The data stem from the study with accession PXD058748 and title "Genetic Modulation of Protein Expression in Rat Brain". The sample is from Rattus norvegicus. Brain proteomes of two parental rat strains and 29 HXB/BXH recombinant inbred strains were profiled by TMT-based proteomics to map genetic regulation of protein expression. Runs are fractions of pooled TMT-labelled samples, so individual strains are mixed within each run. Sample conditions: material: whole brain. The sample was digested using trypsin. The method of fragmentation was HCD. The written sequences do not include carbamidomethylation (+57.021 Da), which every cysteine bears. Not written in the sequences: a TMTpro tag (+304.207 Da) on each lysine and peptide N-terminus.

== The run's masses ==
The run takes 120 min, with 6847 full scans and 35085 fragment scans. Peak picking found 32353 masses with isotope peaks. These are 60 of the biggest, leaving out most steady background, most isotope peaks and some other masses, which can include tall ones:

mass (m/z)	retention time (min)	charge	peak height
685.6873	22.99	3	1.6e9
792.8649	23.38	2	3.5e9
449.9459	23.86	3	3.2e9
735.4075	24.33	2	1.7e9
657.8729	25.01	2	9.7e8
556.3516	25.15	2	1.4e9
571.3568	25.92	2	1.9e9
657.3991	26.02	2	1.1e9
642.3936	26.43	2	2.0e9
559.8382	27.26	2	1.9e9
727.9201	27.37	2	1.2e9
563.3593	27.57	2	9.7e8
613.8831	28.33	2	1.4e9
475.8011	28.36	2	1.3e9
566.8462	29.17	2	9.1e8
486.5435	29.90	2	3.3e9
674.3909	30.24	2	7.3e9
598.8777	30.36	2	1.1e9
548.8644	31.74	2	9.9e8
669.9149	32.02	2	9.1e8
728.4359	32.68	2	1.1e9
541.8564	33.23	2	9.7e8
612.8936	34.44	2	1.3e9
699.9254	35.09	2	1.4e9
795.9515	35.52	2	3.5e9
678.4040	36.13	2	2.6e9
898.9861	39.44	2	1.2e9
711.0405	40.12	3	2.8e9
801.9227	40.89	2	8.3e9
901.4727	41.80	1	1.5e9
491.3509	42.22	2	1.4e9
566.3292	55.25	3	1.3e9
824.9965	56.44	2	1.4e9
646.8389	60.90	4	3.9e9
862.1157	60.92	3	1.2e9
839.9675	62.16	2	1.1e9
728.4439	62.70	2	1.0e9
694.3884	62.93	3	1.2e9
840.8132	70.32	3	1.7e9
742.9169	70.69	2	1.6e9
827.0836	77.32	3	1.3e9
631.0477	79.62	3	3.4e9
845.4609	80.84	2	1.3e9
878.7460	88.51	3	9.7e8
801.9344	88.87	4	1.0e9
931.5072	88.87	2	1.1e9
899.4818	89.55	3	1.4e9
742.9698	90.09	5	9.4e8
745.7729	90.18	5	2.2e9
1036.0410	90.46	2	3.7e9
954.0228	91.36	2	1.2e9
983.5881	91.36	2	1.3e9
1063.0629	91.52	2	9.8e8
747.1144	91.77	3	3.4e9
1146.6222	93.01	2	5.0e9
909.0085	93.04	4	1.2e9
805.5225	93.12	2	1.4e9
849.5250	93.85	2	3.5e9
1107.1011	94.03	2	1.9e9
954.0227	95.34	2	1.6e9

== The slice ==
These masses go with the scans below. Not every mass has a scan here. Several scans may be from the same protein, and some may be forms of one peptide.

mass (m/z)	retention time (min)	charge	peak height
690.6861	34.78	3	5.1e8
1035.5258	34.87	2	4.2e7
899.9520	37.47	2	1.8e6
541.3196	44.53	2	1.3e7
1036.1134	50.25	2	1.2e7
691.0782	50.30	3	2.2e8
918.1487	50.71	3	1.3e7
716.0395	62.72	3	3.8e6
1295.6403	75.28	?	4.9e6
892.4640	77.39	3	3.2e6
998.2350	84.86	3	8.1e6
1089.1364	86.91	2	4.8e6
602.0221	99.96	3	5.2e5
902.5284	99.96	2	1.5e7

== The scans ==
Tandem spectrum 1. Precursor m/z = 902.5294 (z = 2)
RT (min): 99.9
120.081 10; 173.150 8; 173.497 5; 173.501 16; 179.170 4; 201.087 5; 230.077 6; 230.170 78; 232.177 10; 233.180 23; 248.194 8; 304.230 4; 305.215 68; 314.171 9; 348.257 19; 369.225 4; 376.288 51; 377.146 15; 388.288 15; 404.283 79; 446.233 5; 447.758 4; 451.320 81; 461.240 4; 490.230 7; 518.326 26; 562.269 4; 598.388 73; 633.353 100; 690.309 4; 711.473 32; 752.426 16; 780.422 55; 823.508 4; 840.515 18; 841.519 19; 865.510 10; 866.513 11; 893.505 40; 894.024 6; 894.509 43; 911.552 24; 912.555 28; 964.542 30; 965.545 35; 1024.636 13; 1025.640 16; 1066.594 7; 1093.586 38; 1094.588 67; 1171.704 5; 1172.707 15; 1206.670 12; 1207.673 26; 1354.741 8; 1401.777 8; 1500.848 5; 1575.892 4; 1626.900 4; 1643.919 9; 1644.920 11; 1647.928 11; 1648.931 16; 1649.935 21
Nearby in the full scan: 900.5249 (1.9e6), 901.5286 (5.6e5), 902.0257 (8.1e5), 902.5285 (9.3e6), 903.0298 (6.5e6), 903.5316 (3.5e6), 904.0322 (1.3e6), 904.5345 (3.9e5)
Fragment ions: y1 at 451.320 | y2 at 598.388 | y3 at 711.473 | y4 at 840.515 | y5 at 911.552 | y6 at 1024.636 | y7 at 1171.704 | b1 at 404.283 | b2 at 518.326 | b3 at 633.353 | b4 at 780.422 | b5 at 893.505 | b6 at 964.542 | b7 at 1093.586 | b8 at 1206.670 | a1 at 376.288 | a4 at 752.426 | a5 at 865.510 | prec-NH3++ at 894.024 | int. AE at 201.087 | int. ND at 230.077 | int. LAE at 314.171 | int. NDF at 377.146 | int. FLAE at 461.240 | int. NDFL at 490.230 | imm(F) at 120.081 | tag ion at 305.215 | y4 13C at 841.519 | b5 13C at 894.509 | y5 13C at 912.555 | b6 13C at 965.545 | y6 13C at 1025.640
Best hit: VNDFLAEIFK
ID confidence: firm, 99%
Source protein: Cytoskeleton-associated protein 5 (Ckap5, A0A8I6ALB1)

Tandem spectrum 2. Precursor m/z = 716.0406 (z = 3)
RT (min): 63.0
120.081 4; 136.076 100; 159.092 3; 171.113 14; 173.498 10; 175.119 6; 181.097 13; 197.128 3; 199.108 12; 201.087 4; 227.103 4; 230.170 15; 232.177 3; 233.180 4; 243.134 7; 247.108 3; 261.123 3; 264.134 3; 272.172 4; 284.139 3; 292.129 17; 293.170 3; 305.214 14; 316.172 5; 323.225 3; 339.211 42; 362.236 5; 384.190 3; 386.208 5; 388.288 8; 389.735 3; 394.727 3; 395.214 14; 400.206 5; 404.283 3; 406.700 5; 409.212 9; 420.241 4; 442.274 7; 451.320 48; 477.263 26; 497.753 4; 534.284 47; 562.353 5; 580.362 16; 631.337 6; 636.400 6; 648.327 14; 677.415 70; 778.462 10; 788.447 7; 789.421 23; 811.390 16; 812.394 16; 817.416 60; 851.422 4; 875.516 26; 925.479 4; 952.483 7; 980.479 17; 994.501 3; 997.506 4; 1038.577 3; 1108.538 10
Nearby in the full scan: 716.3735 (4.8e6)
Fragment ions: y1 at 451.320 | y2 at 580.362 | y3 at 677.415 | y3++ at 339.211 | y4 at 778.462 | y4++ at 389.735 | y5 at 875.516 | y6 at 1038.577 | b1 at 362.236 | b2 at 477.263 | b3 at 534.284 | b4 at 631.337 | b5 at 817.416 | b6 at 980.479 | b7 at 1108.538 | y2-H2O at 562.353 | a5 at 789.421 | a6 at 952.483 | int. PT-CO at 171.113 | int. PT-H2O at 181.097 | int. PT at 199.108 | int. PE at 227.103 | int. YP at 261.123 | int. YQ-CO at 264.134 | int. PW at 284.139 | int. YQ at 292.129 | imm(Y) at 136.076 | imm(W) at 159.092 | tag ion at 305.214
Best hit: GDGPWYQYPTPEK
ID confidence: firm, 99%
Source protein: NADH dehydrogenase [ubiquinone] 1 beta subcomplex subunit 5, mitochondrial (Ndufb5, D4A565)

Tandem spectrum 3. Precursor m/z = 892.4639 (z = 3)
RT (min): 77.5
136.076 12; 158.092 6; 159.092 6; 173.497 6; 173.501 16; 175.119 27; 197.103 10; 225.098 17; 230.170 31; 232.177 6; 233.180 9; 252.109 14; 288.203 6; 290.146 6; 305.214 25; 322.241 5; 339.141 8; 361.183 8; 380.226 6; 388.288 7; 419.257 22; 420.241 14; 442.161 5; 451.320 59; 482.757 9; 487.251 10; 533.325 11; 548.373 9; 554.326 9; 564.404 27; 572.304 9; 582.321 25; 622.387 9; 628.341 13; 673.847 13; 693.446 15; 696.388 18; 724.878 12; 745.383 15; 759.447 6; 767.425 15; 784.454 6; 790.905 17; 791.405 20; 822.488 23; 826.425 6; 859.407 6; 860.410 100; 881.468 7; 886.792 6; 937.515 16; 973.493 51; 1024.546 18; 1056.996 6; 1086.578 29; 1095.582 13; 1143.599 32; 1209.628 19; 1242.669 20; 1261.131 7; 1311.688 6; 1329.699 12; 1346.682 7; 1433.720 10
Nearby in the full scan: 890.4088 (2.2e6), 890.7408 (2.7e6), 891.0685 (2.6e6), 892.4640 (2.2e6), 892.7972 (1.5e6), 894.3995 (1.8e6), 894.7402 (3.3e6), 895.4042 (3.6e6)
Fragment ions: y1 at 451.320 | y2 at 564.404 | y3 at 693.446 | y4 at 822.488 | y5 at 937.515 | y6 at 1024.546 | y7 at 1095.582 | y8 at 1209.628 | y9 at 1346.682 | y9++ at 673.847 | y10 at 1433.720 | b1 at 419.257 | b2 at 582.321 | b3 at 745.383 | b4 at 860.410 | b5 at 973.493 | b6 at 1086.578 | b7 at 1143.599 | b8 at 1242.669 | b9 at 1329.699 | b11++ at 790.905 | b12++ at 826.425 | b9-H2O at 1311.688 | b10-H2O++ at 724.878 | a2 at 554.326 | prec-NH3+++ at 886.792 | int. SH-CO at 197.103 | int. SH at 225.098 | int. HN at 252.109 | int. SHN at 339.141 | int. YYD at 442.161 | imm(Y) at 136.076 | tag ion at 305.214 | b11++ 13C at 791.405
Best hit: NYYDILGVSHNASDEELK
ID confidence: firm, 99%
Source protein: DNAJC18 (Dnajc18, F7F826)

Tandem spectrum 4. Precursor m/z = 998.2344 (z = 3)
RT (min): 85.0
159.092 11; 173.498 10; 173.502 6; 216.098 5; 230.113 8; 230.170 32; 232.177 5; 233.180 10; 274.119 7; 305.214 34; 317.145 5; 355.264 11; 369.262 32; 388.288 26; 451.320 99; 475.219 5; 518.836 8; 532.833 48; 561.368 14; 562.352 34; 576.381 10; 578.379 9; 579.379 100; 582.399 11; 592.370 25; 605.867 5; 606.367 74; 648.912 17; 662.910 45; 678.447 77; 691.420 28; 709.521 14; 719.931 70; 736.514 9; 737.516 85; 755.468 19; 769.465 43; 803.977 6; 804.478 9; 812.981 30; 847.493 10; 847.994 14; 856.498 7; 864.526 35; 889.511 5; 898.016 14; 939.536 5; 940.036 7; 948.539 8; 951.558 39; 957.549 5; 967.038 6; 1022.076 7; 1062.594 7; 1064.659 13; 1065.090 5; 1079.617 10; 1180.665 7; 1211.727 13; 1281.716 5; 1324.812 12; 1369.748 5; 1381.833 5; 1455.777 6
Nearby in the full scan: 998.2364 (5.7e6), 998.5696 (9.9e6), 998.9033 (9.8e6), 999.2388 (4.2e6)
Fragment ions: y1 at 451.320 | y2 at 579.379 | y3 at 678.447 | y4 at 864.526 | y5 at 951.558 | y6 at 1079.617 | y7 at 1180.665 | y8 at 1281.716 | y10 at 1455.777 | b1 at 737.516 | b1++ at 369.262 | b4 at 1064.659 | b4++ at 532.833 | b5 at 1211.727 | b5++ at 606.367 | b6 at 1324.812 | b6++ at 662.910 | b7 at 1381.833 | b7++ at 691.420 | b8++ at 719.931 | b9++ at 769.465 | b10++ at 812.981 | b11++ at 856.498 | b13++ at 957.549 | b15++ at 1065.090 | y2-H2O at 561.368 | y2-NH3 at 562.352 | y4-NH3 at 847.493 | y6-NH3 at 1062.594 | b10-H2O++ at 803.977 | b12-H2O++ at 898.016 | b13-H2O++ at 948.539 | a1 at 709.521 | int. QS at 216.098 | int. TQ at 230.113 | int. SW at 274.119 | int. TQS at 317.145 | int. PTEF at 475.219 | imm(W) at 159.092 | tag ion at 305.214 | b10-H2O++ 13C at 804.478
Best hit: KPTEFIGGVSSTTQSWVQK
ID confidence: firm, 99%
Source protein: Erythrocyte membrane protein band 4.1-like 3 (Epb41l3, A6KF70)

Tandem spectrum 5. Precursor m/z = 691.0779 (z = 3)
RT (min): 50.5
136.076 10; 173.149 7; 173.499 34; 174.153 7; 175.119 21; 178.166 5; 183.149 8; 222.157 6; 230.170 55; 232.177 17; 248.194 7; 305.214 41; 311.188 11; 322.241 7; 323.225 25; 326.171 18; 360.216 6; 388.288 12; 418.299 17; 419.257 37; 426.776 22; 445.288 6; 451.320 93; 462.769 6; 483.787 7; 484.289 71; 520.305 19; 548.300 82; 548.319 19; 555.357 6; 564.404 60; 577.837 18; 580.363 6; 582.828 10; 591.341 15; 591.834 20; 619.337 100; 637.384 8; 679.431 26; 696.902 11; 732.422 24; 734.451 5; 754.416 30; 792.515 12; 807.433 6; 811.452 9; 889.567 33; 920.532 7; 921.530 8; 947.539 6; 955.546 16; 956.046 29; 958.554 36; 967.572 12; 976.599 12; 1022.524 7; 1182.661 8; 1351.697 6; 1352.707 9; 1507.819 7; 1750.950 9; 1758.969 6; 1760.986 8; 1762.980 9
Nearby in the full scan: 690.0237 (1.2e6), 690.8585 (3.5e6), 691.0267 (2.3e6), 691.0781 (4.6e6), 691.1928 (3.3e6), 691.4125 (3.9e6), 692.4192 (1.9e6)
Fragment ions: y1 at 451.320 | y2 at 564.404 | y3 at 679.431 | y4 at 792.515 | y5 at 889.567 | y5++ at 445.288 | y6 at 976.599 | b2++ at 426.776 | b3 at 967.572 | b3++ at 484.289 | b4++ at 548.319 | b5 at 1182.661 | b5++ at 591.834 | b7++ at 696.902 | b8 at 1507.819 | b8++ at 754.416 | b5-H2O++ at 582.828 | int. PLD at 326.171 | tag ion at 305.214
Best hit: KDDQSPLDIK
ID confidence: firm, 99%
Source protein: Microtubule-associated protein 2 (Map2, P15146)

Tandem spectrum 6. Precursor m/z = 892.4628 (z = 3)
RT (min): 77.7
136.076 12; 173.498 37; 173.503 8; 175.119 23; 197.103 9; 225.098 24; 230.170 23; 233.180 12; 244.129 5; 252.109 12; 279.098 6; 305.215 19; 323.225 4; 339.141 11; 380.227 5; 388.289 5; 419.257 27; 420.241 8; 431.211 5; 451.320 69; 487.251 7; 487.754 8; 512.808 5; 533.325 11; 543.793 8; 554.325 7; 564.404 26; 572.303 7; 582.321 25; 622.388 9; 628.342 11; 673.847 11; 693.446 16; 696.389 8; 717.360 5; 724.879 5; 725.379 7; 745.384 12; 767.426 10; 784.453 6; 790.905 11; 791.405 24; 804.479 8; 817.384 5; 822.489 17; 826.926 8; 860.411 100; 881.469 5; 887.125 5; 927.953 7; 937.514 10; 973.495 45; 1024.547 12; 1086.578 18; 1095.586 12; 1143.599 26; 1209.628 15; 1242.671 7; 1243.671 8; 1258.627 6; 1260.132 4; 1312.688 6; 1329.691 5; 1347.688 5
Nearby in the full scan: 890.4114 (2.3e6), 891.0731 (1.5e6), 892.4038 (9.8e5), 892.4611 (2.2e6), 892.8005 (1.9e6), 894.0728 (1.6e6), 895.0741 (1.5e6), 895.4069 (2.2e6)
Same precursor as scan 3 and at about the same time. The peaks in common include that scan's y2, y3, y4, y5, y6, y7, y8 and y9++.
Fragment ions: y1 at 451.320 | y2 at 564.404 | y3 at 693.446 | y4 at 822.489 | y5 at 937.514 | y6 at 1024.547 | y7 at 1095.586 | y8 at 1209.628 | y9++ at 673.847 | y10++ at 717.360 | b1 at 419.257 | b2 at 582.321 | b3 at 745.384 | b4 at 860.411 | b5 at 973.495 | b6 at 1086.578 | b7 at 1143.599 | b8 at 1242.671 | b9 at 1329.691 | b11++ at 790.905 | y4-H2O at 804.479 | b10-H2O++ at 724.879 | a2 at 554.325 | int. SH-CO at 197.103 | int. SH at 225.098 | int. GVS at 244.129 | int. HN at 252.109 | int. YD at 279.098 | int. SHN at 339.141 | imm(Y) at 136.076 | tag ion at 305.215 | b10-H2O++ 13C at 725.379 | b8 13C at 1243.671
Best hit: NYYDILGVSHNASDEELK
ID confidence: firm, 99%
Source protein: DNAJC18 (Dnajc18, F7F826)

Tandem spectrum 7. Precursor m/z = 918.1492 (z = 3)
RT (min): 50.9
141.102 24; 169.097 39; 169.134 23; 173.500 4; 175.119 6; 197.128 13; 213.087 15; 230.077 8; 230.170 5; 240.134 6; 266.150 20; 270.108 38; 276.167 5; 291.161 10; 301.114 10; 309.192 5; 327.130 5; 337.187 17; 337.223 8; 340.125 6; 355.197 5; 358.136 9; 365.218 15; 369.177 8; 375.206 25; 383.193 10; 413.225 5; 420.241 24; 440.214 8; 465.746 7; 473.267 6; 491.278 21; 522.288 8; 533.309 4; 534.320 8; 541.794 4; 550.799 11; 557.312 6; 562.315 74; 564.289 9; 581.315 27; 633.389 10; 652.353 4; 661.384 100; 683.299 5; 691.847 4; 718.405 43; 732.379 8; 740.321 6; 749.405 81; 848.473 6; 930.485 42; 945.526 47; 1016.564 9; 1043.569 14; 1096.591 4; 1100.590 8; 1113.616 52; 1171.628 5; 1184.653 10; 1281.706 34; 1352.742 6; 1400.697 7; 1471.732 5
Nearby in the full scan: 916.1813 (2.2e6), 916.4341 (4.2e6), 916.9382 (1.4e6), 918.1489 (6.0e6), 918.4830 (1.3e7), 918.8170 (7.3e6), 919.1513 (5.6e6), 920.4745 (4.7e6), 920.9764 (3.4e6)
Fragment ions: y1 at 175.119 | y2 at 276.167 | y3 at 413.225 | y5 at 581.315 | y5++ at 291.161 | y6 at 652.353 | y7 at 749.405 | y7++ at 375.206 | y8 at 848.473 | y9 at 945.526 | y9++ at 473.267 | y10 at 1016.564 | y11 at 1113.616 | y11++ at 557.312 | y12 at 1184.653 | y13 at 1281.706 | y14 at 1352.742 | b1 at 420.241 | b2 at 491.278 | b3 at 562.315 | b4 at 661.384 | b5 at 718.405 | b7 at 930.485 | b8 at 1043.569 | b9 at 1100.590 | b10 at 1171.628 | b13 at 1400.697 | b14 at 1471.732 | y5-NH3 at 564.289 | y7-NH3 at 732.379 | y11-NH3 at 1096.591 | a3 at 534.320 | a4 at 633.389 | int. AP-CO at 141.102 | int. AP at 169.097 | int. PV-CO at 169.134 | int. PV at 197.128 | int. PD at 213.087 | int. GGD at 230.077 | int. APA at 240.134 | int. PAP at 266.150 | int. GPD at 270.108 | int. AGGD at 301.114 | int. APAP at 337.187 | int. PAPV at 365.218 | int. VGPD at 369.177 | int. GPDL at 383.193 | int. PAPAPV at 533.309
Best hit: DAAVGPDLGAGGDAPAPAPVPAPAHTR
ID confidence: firm, 99%
Source protein: diacylglycerol O-acyltransferase (rCG_59622, A6HSA4)

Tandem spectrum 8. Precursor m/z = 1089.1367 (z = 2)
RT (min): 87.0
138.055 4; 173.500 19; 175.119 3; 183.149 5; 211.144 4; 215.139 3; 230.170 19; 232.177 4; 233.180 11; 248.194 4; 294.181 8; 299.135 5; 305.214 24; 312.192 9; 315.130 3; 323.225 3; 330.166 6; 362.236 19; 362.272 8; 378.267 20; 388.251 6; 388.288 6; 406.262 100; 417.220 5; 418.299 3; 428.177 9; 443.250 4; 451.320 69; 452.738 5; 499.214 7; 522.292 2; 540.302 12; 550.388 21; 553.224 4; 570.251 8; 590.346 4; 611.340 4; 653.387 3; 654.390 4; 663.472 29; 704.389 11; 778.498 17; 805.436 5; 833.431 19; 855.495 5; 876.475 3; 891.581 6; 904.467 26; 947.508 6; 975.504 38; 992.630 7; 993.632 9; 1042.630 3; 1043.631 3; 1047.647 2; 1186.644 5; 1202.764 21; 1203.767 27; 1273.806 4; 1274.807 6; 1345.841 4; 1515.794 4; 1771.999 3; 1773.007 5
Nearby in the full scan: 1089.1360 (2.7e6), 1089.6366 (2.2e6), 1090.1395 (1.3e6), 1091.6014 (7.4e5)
Fragment ions: y1 at 451.320 | y2 at 550.388 | y3 at 663.472 | y4 at 778.498 | y5 at 891.581 | y6 at 992.630 | y8 at 1202.764 | y9 at 1273.806 | y14 at 1771.999 | b1 at 406.262 | b3 at 590.346 | b4 at 704.389 | b5 at 833.431 | b6 at 904.467 | b7 at 975.504 | a1 at 378.267 | a5 at 805.436 | a6 at 876.475 | a7 at 947.508 | int. PI-CO at 183.149 | int. PI at 211.144 | int. IT at 215.139 | int. PIT-H2O at 294.181 | int. PSN at 299.135 | int. PIT at 312.192 | int. NEA at 315.130 | int. TID at 330.166 | int. PSNE at 428.177 | int. ITID at 443.250 | int. PSNEA at 499.214 | int. PITID at 540.302 | int. PSNEAA at 570.251 | int. PITIDL at 653.387 | tag ion at 305.214 | y8 13C at 1203.767 | y9 13C at 1274.807 | y14 13C at 1773.007
Best hit: TPSNEAAPITIDLVK
ID confidence: firm, 99%
Source protein: PAX3 and PAX7 binding protein 1 (Paxbp1, D4A8C8)

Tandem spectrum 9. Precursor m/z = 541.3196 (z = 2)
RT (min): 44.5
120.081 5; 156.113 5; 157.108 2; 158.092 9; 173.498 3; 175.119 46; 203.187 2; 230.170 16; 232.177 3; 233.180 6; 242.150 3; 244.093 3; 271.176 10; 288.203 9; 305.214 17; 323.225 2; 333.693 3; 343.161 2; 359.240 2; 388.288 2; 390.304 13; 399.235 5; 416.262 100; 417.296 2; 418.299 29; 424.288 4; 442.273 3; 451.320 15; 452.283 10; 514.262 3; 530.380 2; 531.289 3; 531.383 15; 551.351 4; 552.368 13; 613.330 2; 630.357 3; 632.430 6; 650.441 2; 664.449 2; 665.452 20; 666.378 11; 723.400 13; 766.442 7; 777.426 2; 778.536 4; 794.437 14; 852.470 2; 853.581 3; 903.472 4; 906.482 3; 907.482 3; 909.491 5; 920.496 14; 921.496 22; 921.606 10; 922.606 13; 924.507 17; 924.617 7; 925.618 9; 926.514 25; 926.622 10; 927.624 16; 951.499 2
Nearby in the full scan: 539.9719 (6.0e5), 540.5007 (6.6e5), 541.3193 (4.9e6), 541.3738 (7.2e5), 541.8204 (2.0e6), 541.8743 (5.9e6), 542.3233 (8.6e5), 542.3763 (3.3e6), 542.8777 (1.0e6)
Fragment ions: y1 at 175.119 | y2 at 288.203 | y3 at 359.240 | y4 at 416.262 | y5 at 531.289 | y6 at 630.357 | b1 at 452.283 | b2 at 551.351 | b3 at 666.378 | b4 at 723.400 | b5 at 794.437 | y1-H2O at 157.108 | y1-NH3 at 158.092 | y2-NH3 at 271.176 | y4-NH3 at 399.235 | y5-NH3 at 514.262 | y6-NH3 at 613.330 | a1 at 424.288 | a5 at 766.442 | int. GAL at 242.150 | int. DGA at 244.093 | int. VDGA at 343.161 | imm(F) at 120.081 | tag ion at 305.214
Best hit: FVDGALR
ID confidence: firm, 99%
Source protein: DIS3-like exonuclease 2 (Dis3l2, A0A0G2K6W6)

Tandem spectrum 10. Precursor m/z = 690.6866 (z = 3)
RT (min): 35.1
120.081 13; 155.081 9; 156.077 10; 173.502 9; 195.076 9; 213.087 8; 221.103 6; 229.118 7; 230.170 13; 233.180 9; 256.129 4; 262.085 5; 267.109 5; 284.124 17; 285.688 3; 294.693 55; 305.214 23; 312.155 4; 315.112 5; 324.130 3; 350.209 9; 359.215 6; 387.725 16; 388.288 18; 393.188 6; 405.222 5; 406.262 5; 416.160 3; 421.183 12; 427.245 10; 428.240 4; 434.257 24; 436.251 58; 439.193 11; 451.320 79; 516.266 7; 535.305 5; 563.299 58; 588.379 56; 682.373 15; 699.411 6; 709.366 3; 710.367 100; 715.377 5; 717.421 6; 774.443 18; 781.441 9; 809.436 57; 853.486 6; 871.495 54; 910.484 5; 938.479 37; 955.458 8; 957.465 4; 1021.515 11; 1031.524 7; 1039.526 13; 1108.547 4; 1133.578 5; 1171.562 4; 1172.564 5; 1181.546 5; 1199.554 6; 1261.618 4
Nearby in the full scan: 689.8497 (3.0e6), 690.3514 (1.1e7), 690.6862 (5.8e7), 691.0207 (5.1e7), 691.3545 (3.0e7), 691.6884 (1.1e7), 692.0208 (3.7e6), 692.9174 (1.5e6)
Fragment ions: y1 at 451.320 | y2 at 588.379 | y2++ at 294.693 | y3 at 717.421 | y3++ at 359.215 | y4 at 774.443 | y4++ at 387.725 | y5 at 871.495 | y5++ at 436.251 | y6 at 1031.524 | y6++ at 516.266 | y8 at 1261.618 | b1 at 434.257 | b2 at 563.299 | b3 at 710.367 | b4 at 809.436 | b5 at 938.479 | b6 at 1039.526 | b7 at 1199.554 | y3-H2O at 699.411 | y3-H2O++ at 350.209 | y5-H2O at 853.486 | y5-H2O++ at 427.245 | b6-H2O at 1021.515 | b7-H2O at 1181.546 | a1 at 406.262 | a2 at 535.305 | a3 at 682.373 | a4 at 781.441 | a5 at 910.484 | a7 at 1171.562 | int. PG at 155.081 | int. VE at 229.118 | int. TC at 262.085 | int. EH at 267.109 | int. PGE at 284.124 | int. CPG at 315.112 | int. GEH at 324.130 | int. TCPG at 416.160 | int. PGEH at 421.183 | imm(F) at 120.081 | tag ion at 305.214 | a7 13C at 1172.564
Best hit: EEFVETCPGEHK
ID confidence: firm, 99%
Source protein: Microtubule-associated protein 2 (Map2, P15146)

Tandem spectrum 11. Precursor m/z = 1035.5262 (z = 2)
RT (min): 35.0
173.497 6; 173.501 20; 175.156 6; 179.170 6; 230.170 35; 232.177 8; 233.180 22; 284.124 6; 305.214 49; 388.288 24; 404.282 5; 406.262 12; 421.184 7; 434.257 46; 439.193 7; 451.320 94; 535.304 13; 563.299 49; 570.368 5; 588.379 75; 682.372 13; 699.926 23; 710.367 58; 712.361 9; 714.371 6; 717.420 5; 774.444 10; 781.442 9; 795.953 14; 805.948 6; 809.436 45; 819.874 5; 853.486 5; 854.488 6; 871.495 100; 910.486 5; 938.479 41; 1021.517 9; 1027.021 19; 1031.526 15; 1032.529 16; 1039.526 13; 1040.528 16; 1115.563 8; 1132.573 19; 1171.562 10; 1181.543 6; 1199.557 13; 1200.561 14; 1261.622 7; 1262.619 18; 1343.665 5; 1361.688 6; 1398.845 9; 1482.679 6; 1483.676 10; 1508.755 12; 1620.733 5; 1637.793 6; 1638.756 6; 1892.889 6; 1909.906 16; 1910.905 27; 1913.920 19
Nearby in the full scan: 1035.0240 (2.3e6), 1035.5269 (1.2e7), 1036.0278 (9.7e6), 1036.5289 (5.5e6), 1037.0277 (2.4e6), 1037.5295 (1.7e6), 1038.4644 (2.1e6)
Same neutral mass as scan 10, in a different charge state and at about the same time. Shared peaks include that scan's b7, y1, y2, y3, y4, y5, y6 and y8.
Fragment ions: y1 at 451.320 | y2 at 588.379 | y3 at 717.420 | y4 at 774.444 | y5 at 871.495 | y6 at 1031.526 | y7 at 1132.573 | y8 at 1261.622 | b1 at 434.257 | b2 at 563.299 | b3 at 710.367 | b4 at 809.436 | b5 at 938.479 | b6 at 1039.526 | b7 at 1199.557 | b10 at 1482.679 | y2-H2O at 570.368 | y5-H2O at 853.486 | y9-NH3 at 1343.665 | b6-H2O at 1021.517 | b7-H2O at 1181.543 | a1 at 406.262 | a2 at 535.304 | a3 at 682.372 | a4 at 781.442 | a5 at 910.486 | a7 at 1171.562 | prec-NH3++ at 1027.021 | int. PGE at 284.124 | int. PGEH at 421.184 | tag ion at 305.214 | y6 13C at 1032.529 | b6 13C at 1040.528 | b7 13C at 1200.561 | b10 13C at 1483.676
Best hit: EEFVETCPGEHK
ID confidence: firm, 99%
Source protein: Microtubule-associated protein 2 (Map2, P15146)

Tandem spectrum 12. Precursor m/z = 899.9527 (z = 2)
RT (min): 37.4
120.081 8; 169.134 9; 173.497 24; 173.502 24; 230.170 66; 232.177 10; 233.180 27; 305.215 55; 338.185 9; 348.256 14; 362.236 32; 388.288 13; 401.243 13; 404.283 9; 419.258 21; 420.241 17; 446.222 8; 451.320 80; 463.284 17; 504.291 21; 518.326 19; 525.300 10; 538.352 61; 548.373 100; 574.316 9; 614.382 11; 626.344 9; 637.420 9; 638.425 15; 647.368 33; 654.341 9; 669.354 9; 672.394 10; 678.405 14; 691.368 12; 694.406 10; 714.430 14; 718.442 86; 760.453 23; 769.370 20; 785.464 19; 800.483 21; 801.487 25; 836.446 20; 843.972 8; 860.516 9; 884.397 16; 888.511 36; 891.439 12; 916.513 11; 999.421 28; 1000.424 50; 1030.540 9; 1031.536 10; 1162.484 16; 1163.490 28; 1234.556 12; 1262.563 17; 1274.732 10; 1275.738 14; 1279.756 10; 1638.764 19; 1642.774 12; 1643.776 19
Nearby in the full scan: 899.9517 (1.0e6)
Fragment ions: y1 at 451.320 | y2 at 538.352 | y3 at 637.420 | y4 at 800.483 | y6 at 1030.540 | b1 at 362.236 | b2 at 525.300 | b3 at 654.341 | b4 at 769.370 | b5 at 884.397 | b6 at 999.421 | b7 at 1162.484 | a3 at 626.344 | prec-NH3++ at 891.439 | tag ion at 305.215 | y6 13C at 1031.536
Best hit: GYEDDDYVSK
ID confidence: firm, 99%
Source protein: Cyclin-H (Ccnh, Q9R1A0)

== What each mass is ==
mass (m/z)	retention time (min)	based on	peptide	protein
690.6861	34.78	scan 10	EEFVETCPGEHK	Map2
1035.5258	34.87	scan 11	EEFVETCPGEHK	Map2
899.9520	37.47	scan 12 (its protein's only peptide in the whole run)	GYEDDDYVSK	Ccnh (rests on one peptide)
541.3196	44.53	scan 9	FVDGALR	Dis3l2
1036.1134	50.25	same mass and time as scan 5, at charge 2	KDDQSPLDIK	Map2
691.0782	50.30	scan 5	KDDQSPLDIK	Map2
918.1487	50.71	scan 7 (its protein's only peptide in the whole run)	DAAVGPDLGAGGDAPAPAPVPAPAHTR	diacylglycerol O-acyltransferase (A6HSA4) (rests on one peptide)
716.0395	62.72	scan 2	GDGPWYQYPTPEK	Ndufb5
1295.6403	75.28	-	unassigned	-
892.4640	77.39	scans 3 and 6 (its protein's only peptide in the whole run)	NYYDILGVSHNASDEELK	Dnajc18 (rests on one peptide)
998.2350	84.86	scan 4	KPTEFIGGVSSTTQSWVQK	Epb41l3
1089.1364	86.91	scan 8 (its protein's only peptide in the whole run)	TPSNEAAPITIDLVK	Paxbp1 (rests on one peptide)
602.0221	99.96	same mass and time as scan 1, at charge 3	VNDFLAEIFK	Ckap5
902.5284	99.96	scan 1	VNDFLAEIFK	Ckap5

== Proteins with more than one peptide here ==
- Scans 5, 10 and 11: 2 peptides of Microtubule-associated protein 2 (Map2, P15146). These scans cover residues 1047-1056 and 1274-1285 of its 1861 residues.